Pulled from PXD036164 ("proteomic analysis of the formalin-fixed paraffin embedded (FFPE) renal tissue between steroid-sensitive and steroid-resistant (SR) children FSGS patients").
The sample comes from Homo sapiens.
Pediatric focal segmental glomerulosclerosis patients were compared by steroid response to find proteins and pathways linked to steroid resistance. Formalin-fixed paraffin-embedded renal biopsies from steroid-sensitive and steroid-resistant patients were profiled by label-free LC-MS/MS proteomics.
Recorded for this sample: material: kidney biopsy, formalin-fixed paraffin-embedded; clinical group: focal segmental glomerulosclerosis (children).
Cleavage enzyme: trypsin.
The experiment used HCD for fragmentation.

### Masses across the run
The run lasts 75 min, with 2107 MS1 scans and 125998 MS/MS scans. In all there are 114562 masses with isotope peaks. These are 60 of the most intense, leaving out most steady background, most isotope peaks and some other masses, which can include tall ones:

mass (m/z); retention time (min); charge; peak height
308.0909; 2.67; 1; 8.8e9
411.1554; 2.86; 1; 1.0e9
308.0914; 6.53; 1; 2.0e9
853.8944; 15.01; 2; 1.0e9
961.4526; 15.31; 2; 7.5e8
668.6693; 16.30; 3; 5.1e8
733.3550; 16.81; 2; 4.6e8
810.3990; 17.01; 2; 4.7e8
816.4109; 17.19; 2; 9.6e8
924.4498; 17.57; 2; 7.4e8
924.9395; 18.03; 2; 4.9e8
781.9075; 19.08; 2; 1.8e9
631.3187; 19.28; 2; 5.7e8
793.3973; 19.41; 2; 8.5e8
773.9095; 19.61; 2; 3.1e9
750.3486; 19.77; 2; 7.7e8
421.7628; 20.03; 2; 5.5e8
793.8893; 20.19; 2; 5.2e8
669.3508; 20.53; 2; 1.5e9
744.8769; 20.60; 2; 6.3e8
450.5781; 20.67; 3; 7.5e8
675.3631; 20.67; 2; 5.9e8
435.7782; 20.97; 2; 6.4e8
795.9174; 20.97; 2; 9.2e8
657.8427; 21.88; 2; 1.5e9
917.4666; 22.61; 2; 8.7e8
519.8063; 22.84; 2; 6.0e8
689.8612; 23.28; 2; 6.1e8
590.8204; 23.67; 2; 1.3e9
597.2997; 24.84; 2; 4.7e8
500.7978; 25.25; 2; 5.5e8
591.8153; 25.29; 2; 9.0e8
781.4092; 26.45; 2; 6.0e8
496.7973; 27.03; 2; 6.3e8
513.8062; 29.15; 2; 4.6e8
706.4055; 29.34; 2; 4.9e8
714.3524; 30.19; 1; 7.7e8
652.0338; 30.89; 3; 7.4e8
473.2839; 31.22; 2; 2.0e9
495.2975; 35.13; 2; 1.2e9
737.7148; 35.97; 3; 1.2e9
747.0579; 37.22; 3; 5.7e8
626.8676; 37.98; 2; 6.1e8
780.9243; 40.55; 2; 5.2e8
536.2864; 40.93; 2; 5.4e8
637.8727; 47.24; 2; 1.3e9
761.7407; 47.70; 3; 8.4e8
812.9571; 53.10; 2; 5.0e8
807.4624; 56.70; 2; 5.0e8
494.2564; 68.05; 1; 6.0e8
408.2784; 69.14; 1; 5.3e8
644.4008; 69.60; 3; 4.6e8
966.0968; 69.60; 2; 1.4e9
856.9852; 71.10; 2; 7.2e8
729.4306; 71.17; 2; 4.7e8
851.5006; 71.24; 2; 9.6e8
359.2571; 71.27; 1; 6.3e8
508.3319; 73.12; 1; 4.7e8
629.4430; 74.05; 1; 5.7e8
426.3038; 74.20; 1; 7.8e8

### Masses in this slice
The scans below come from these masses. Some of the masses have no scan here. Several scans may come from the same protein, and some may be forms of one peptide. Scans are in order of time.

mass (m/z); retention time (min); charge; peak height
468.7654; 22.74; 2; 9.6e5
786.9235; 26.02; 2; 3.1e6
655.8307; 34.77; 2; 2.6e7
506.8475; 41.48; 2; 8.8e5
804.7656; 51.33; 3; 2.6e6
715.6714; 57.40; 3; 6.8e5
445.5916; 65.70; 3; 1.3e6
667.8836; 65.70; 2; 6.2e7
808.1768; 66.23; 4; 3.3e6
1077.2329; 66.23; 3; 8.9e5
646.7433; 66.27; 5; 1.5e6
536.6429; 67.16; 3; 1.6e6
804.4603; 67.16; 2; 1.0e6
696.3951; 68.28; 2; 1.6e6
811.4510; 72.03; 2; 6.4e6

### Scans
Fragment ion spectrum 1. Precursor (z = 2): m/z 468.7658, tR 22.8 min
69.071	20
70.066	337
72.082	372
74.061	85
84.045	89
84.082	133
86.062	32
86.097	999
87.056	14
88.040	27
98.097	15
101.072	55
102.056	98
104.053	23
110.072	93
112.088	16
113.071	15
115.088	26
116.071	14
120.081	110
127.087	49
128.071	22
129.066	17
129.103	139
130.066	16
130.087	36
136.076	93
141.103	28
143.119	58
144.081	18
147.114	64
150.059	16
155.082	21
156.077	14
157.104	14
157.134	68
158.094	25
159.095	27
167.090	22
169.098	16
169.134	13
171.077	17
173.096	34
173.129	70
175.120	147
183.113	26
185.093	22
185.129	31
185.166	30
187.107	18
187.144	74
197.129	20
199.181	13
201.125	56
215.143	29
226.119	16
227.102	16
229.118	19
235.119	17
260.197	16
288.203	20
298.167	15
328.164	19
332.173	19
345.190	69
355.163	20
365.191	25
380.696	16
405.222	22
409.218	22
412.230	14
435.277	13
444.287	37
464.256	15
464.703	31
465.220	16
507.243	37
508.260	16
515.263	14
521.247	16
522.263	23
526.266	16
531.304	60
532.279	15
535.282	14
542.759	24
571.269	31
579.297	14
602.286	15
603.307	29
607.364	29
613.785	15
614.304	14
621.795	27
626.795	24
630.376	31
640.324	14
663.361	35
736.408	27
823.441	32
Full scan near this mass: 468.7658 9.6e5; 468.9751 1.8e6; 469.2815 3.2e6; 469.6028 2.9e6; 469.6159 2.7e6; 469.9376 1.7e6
Fragment annotation: immonium T = 74.06, immonium E-H2O = 84.05, immonium L/I = 86.10, immonium E = 102.06, immonium R-NH3 = 112.09, immonium F = 120.08, y1-NH3 = 158.09, a2 = 173.13, y1 = 175.12, b2-H2O = 183.11, b2 = 201.13, y3 = 435.28, y5 = 607.36, y6 = 736.41, y7 = 823.44
Match: LSETAFIR [80%]

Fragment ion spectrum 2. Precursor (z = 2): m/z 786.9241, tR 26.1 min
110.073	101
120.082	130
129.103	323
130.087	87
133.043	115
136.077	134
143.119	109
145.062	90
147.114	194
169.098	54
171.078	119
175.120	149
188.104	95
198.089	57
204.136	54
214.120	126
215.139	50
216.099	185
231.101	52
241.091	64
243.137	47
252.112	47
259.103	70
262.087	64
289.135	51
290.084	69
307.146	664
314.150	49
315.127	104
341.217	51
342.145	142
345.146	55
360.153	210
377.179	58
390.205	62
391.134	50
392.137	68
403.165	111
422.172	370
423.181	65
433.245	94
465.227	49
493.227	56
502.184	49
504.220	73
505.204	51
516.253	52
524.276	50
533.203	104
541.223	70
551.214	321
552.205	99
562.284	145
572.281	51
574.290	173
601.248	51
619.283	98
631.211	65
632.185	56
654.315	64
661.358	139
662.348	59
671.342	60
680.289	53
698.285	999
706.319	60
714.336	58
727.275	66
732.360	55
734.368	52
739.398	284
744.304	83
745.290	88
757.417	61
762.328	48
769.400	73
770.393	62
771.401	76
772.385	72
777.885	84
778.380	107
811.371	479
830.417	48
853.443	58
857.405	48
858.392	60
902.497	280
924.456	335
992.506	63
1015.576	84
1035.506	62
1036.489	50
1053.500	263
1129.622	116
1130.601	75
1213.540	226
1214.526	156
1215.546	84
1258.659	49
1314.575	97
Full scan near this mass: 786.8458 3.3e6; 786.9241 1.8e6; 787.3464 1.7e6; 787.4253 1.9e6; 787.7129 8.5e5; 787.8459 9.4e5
Fragment annotation: y1-H2O = 129.10, y1-NH3 = 130.09, y1 = 147.11, y2 = 204.14, b2 = 214.12, b5-NH3 = 541.22, y5 = 562.28, b6-NH3 = 654.32, y6 = 661.36, b6 = 671.34, y7-H2O = 771.40, y7-NH3 = 772.39, y8 = 902.50, y9 = 1015.58, y10 = 1129.62, y11 = 1258.66
Match: VNTENLLQVE[+14.0157]NTGK [25%]

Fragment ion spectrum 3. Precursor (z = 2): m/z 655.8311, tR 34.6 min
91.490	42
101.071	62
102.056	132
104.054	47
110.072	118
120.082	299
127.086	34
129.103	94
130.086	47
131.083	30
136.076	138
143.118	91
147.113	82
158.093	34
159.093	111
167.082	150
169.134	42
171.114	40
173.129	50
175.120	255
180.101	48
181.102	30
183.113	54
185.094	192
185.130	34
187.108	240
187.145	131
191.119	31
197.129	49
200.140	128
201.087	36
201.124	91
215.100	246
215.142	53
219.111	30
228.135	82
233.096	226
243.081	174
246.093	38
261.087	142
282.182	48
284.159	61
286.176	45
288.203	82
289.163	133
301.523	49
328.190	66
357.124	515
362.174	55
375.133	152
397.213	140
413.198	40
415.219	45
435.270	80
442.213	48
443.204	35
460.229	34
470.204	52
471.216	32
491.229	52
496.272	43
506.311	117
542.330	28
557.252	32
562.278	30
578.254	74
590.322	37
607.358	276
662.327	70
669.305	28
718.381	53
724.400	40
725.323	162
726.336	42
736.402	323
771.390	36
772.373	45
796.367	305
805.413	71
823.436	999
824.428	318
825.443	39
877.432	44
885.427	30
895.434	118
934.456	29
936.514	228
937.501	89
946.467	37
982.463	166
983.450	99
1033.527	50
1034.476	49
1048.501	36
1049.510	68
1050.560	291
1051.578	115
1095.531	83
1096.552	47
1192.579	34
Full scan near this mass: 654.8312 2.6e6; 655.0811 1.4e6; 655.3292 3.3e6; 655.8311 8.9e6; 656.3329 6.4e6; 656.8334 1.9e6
Fragment annotation: a1 = 102.06, immonium M = 104.05, immonium F = 120.08, y1-NH3 = 158.09, internal LS-CO = 173.13, y1 = 175.12, internal LS-H2O = 183.11, internal AF-CO = 191.12, internal NL-CO = 200.14, internal LS = 201.12, internal AF = 219.11, internal NL = 228.14, a2 = 233.10, b2-H2O = 243.08, internal MN = 246.09, b2 = 261.09, y2 = 288.20, b3-H2O = 357.12, b3 = 375.13, y3 = 435.27, b4-H2O = 470.20, y4 = 506.31, y5-NH3 = 590.32, y5 = 607.36, y6-H2O = 718.38, y6 = 736.40, y7-H2O = 805.41, y7 = 823.44, y8 = 936.51, y9-NH3 = 1033.53, y9 = 1050.56
Match: EMNLSETAFIR [99%]

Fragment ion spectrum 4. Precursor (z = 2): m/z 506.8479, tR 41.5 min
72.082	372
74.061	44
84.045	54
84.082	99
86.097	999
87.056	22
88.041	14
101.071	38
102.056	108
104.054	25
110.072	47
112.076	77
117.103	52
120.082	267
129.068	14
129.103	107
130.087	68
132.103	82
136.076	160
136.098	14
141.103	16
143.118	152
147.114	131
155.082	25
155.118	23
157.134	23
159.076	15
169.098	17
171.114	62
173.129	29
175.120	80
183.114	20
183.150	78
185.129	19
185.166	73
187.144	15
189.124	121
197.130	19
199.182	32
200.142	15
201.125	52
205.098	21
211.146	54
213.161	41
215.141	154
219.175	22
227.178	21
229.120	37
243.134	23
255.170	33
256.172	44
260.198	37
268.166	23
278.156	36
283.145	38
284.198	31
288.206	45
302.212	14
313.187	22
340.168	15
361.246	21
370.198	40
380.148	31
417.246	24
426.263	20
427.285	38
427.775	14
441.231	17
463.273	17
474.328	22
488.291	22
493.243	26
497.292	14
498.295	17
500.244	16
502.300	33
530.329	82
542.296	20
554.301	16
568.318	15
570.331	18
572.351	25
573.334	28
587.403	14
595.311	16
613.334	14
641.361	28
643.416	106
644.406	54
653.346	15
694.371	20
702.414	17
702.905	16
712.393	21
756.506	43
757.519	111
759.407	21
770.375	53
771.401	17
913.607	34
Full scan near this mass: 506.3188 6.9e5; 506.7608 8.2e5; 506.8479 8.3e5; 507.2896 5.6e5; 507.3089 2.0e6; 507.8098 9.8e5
Fragment annotation: immonium V = 72.08, immonium T = 74.06, immonium K-NH3 = 84.08, immonium L/I = 86.10, y1-H2O = 129.10, y1-NH3 = 130.09, y1 = 147.11, y2 = 260.20, internal GLI = 284.20, b3 = 313.19, y3 = 361.25, b4 = 426.26, y4 = 474.33, y5 = 587.40, y7 = 757.52, y8 = 913.61
Match: VK[+27.9949]GLILTLK [50%] or [+27.9949]-VKGLILTLK [20%]
Same sequence; the site is what is uncertain.

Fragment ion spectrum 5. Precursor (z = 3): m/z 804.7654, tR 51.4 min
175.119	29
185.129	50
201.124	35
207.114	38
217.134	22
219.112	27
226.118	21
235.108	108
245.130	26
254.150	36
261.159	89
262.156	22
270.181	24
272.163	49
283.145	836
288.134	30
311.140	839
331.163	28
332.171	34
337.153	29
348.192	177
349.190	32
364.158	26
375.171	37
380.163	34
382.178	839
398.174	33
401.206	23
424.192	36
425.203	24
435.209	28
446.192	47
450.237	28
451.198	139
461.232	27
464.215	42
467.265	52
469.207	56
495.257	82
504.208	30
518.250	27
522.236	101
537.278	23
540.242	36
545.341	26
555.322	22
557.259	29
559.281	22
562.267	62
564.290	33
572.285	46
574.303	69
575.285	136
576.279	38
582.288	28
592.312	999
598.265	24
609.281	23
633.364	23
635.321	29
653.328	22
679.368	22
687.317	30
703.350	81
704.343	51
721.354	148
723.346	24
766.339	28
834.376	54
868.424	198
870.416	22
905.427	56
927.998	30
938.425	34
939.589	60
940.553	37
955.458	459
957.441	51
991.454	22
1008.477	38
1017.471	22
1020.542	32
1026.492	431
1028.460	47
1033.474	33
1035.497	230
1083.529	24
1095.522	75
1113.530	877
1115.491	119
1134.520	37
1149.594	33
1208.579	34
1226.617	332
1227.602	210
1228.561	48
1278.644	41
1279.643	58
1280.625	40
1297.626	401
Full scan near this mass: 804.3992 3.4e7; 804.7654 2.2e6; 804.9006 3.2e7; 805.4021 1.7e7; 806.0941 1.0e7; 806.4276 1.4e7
Fragment annotation: none
Match: unassigned

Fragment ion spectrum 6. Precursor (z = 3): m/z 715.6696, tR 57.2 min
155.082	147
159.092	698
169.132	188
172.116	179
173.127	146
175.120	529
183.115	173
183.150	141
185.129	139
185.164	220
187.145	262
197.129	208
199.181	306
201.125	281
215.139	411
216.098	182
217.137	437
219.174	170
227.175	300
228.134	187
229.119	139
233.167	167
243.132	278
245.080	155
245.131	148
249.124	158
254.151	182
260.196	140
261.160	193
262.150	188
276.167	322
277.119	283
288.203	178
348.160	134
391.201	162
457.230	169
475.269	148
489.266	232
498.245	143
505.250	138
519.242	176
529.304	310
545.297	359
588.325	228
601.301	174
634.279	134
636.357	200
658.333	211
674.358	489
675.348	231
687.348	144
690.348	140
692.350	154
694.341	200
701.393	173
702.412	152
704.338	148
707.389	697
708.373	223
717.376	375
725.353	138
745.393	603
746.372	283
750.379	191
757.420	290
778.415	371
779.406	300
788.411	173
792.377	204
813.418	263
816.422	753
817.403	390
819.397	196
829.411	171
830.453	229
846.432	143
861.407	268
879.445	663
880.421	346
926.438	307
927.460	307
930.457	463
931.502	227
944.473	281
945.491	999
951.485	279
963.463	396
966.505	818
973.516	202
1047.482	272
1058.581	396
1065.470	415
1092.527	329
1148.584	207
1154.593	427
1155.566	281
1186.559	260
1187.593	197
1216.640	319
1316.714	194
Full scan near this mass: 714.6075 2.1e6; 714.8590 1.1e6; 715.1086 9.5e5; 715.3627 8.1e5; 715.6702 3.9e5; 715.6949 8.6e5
Fragment annotation: y1 = 175.12, b2 = 245.08, y2 = 288.20, y4 = 545.30, b5 = 634.28, y5 = 674.36, y6 = 745.39, y7 = 816.42, y8-H2O = 927.46, y9 = 1092.53
Match: EDFELQGYAFEAAEEQLR [90%]

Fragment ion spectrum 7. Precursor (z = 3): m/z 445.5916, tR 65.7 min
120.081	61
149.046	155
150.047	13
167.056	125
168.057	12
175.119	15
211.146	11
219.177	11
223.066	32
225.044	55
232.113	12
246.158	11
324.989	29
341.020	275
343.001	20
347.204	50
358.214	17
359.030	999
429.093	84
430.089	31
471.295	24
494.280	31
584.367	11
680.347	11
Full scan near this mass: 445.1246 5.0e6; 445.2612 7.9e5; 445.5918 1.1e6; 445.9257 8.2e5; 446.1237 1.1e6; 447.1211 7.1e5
Fragment annotation: immonium F = 120.08, y1 = 175.12, b2 = 211.15, y2 = 246.16, y3 = 347.20, b4 = 471.30, y4 = 494.28, y6 = 680.35
Match: LPIFIADAFTAR [90%]

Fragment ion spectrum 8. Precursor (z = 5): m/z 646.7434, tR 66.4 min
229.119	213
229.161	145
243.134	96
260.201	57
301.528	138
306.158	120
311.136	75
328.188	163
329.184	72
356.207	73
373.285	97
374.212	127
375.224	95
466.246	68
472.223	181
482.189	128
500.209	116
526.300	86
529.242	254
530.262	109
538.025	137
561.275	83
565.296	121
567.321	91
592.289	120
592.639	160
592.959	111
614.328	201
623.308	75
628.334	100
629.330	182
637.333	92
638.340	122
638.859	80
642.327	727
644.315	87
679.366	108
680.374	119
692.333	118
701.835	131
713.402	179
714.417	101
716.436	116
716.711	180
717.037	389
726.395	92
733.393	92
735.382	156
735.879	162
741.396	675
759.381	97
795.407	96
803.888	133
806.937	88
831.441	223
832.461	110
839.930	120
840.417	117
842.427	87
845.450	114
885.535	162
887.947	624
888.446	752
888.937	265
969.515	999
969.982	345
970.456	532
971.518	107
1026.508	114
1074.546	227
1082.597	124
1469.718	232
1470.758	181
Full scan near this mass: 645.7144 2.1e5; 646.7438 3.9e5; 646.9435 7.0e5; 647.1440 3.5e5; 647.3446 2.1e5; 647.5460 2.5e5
Fragment annotation: y2 = 260.20, internal PAH = 306.16, y8³⁺ = 328.19, y3 = 373.29, internal PLY = 374.21, b4 = 472.22, b5 = 529.24, y9²⁺ = 565.30, y15³⁺ = 592.29, a6 = 614.33, b12-NH3²⁺ = 638.34, b6 = 642.33, internal PLYPAH = 679.37, a7 = 713.40, y6 = 716.44, y18³⁺ = 716.71, y12²⁺ = 735.38, y12²⁺ 13C = 735.88, b7 = 741.40, y13²⁺ = 803.89, y7 = 845.45, y15²⁺ = 887.95, y15²⁺ 13C = 888.45, b9 = 969.52, y18²⁺ = 1074.55, b10 = 1082.60, y12 = 1469.72
Match: RAEDGIVLDLPLYPAHPQDFHEVEDLIK [90%]

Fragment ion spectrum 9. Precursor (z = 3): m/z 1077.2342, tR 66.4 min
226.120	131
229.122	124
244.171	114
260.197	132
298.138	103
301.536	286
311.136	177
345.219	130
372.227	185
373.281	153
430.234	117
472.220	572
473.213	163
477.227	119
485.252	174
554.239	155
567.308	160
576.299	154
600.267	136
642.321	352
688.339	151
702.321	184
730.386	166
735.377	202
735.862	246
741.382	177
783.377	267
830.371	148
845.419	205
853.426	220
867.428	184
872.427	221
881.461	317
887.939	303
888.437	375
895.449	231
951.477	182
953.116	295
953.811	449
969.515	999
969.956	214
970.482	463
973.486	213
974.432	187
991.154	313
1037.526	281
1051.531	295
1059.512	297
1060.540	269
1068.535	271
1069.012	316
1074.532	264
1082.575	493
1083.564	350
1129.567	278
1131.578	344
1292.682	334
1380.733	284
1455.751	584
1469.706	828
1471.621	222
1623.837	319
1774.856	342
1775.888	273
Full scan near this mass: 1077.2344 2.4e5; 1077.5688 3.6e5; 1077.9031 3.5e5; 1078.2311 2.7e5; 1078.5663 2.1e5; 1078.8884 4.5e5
The same neutral mass as scan 8, in a different charge state and at about the same time. Shared peaks include that scan's b9, b10, y2, y3, y12, y12²⁺, y15²⁺ and y18²⁺.
Fragment annotation: y2 = 260.20, y3 = 373.28, b4 = 472.22, b9²⁺ = 485.25, b6 = 642.32, y12²⁺ = 735.38, b7 = 741.38, y15²⁺ = 887.94, y15²⁺ 13C = 888.44, b9-H2O = 951.48, b9 = 969.52, y18²⁺ = 1074.53, b10 = 1082.58, y9 = 1129.57, y12 = 1469.71, y15 = 1774.86
Match: RAEDGIVLDLPLYPAHPQDFHEVEDLIK [90%]

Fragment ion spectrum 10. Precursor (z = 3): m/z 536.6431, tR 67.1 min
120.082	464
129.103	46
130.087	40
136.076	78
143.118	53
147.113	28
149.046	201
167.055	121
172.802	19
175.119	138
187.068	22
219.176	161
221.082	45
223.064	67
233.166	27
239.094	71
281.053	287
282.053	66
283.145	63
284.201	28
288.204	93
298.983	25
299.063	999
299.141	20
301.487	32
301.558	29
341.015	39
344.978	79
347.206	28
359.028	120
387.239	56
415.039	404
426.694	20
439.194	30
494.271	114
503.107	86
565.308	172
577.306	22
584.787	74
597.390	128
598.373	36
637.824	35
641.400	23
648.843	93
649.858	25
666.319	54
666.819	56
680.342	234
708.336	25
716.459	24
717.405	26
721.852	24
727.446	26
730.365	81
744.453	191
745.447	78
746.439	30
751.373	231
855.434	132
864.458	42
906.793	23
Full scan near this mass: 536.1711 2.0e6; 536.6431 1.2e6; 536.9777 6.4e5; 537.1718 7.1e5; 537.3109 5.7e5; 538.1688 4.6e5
Against scan 7, the neutral mass is about 273.15 Da heavier. Recurring here: that scan's y1, y3, y4 and y6. Moved by the same mass: scan 7's b4 to 744.45 (b6 here).
Fragment annotation: immonium F = 120.08, y1 = 175.12, y3 = 347.21, b3 = 387.24, y4 = 494.27, y5 = 565.31, b5 = 597.39, y6 = 680.34, a6 = 716.46, b13²⁺ = 717.41, b6 = 744.45, y7 = 751.37, y8 = 864.46
Match: MK[+14.0157]LPIFIADAFTAR [85%]

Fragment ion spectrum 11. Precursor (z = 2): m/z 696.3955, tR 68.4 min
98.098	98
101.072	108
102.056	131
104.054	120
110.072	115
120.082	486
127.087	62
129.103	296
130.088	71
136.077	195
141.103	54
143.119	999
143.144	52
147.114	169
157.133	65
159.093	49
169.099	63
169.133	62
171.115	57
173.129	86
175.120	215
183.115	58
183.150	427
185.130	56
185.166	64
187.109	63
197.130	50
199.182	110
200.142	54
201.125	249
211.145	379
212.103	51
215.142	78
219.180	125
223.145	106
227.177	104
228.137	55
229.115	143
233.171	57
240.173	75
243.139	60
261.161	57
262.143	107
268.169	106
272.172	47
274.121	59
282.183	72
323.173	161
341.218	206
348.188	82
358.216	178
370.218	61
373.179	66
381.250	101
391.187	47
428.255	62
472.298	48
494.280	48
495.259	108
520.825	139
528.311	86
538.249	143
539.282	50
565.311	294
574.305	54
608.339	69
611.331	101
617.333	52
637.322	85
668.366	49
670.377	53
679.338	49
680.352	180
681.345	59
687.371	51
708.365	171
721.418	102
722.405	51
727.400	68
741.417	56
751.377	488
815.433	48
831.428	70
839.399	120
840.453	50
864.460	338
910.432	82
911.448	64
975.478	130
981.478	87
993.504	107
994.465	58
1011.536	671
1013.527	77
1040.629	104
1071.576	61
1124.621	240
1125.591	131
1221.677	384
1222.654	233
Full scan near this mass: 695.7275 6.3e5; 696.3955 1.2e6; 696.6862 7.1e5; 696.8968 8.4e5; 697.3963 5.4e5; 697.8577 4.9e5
Compared with scan 7, this peptide measures about 57.02 Da heavier. Shared peaks include scan 7's y1, y4 and y6. Moved by the same mass: that scan's b2 to 268.17, b4 to 528.31.
Fragment annotation: immonium F = 120.08, a1 = 143.12, b1 = 171.12, y1 = 175.12, a2 = 240.17, b2 = 268.17, internal PIF = 358.22, b3 = 381.25, y4 = 494.28, b4 = 528.31, y5 = 565.31, y11²⁺ = 611.33, y6 = 680.35, precursor-H2O²⁺ = 687.37, y7 = 751.38, y8 = 864.46, y9-H2O = 993.50, y9 = 1011.54, y10 = 1124.62, y11 = 1221.68
Match: [+57.0215]-LPIFIADAFTAR [90%]

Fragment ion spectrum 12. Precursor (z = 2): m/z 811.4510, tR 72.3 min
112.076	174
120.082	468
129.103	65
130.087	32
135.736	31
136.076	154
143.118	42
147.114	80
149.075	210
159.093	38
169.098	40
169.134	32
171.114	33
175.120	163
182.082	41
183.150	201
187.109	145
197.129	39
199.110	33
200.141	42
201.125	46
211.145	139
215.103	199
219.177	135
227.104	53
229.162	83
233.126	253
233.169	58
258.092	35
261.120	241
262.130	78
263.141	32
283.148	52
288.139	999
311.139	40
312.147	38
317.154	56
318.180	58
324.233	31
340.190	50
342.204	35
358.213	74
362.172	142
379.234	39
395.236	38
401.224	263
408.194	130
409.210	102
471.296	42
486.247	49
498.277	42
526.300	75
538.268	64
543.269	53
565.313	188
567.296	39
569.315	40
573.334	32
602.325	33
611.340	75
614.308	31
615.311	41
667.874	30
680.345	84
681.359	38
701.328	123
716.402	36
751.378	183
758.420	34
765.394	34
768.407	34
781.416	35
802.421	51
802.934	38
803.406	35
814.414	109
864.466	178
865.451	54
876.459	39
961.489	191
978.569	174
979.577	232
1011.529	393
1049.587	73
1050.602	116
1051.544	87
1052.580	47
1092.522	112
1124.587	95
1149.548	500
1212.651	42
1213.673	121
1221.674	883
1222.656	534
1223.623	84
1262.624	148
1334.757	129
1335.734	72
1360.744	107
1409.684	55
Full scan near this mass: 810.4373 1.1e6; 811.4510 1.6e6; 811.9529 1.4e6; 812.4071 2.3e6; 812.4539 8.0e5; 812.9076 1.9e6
Relative to scan 10, this peptide measures about 13.98 Da heavier. The peaks in common include that scan's y1, y5, y6, y7 and y8. Shifted by that mass: scan 10's b3 to 401.22, b6 to 758.42.
Fragment annotation: immonium F = 120.08, y1 = 175.12, b2 = 288.14, internal PIF = 358.21, b3 = 401.22, b4 = 498.28, y5 = 565.31, y11-H2O²⁺ = 602.33, y11²⁺ = 611.34, y12²⁺ = 667.87, y6 = 680.35, y7 = 751.38, b6 = 758.42, precursor-NH3²⁺ = 802.93, y8 = 864.47, y9 = 1011.53, y11 = 1221.67, y12 = 1334.76
Match: MK[+27.9949]LPIFIADAFTAR [75%] or [+27.9949]-MKLPIFIADAFTAR [15%]
Same sequence; the site is what is uncertain.

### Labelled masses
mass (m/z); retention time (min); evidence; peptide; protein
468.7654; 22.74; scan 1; LSETAFIR (uncertain); PBLD, if the peptide is right
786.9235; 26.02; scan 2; VNTENLLQVE[+14.0157]NTGK (only a guess); PBLD, if the peptide is right
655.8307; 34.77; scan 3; EMNLSETAFIR; PBLD
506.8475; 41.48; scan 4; VK[+27.9949]GLILTLK (uncertain); PBLD, if the peptide is right
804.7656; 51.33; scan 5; no label; -
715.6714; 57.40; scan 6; EDFELQGYAFEAAEEQLR; UPB1
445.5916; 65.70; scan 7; LPIFIADAFTAR; PBLD
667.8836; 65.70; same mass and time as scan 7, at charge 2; LPIFIADAFTAR; PBLD
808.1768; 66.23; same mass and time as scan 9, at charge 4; RAEDGIVLDLPLYPAHPQDFHEVEDLIK; PBLD
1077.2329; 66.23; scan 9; RAEDGIVLDLPLYPAHPQDFHEVEDLIK; PBLD
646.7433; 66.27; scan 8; RAEDGIVLDLPLYPAHPQDFHEVEDLIK; PBLD
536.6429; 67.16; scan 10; MK[+14.0157]LPIFIADAFTAR; PBLD
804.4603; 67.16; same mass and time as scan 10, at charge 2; MK[+14.0157]LPIFIADAFTAR; PBLD
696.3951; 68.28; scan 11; [+57.0215]-LPIFIADAFTAR; PBLD
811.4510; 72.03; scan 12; MK[+27.9949]LPIFIADAFTAR (site uncertain); PBLD

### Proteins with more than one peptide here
- Scans 3, 7, 8, 9, 10, 11 and 12: 4 peptides of Phenazine biosynthesis-like domain-containing protein (PBLD, P30039). These scans cover residues 1-14, 41-51 and 114-141 of its 288 residues. Scans 1, 2 and 4 may belong here too.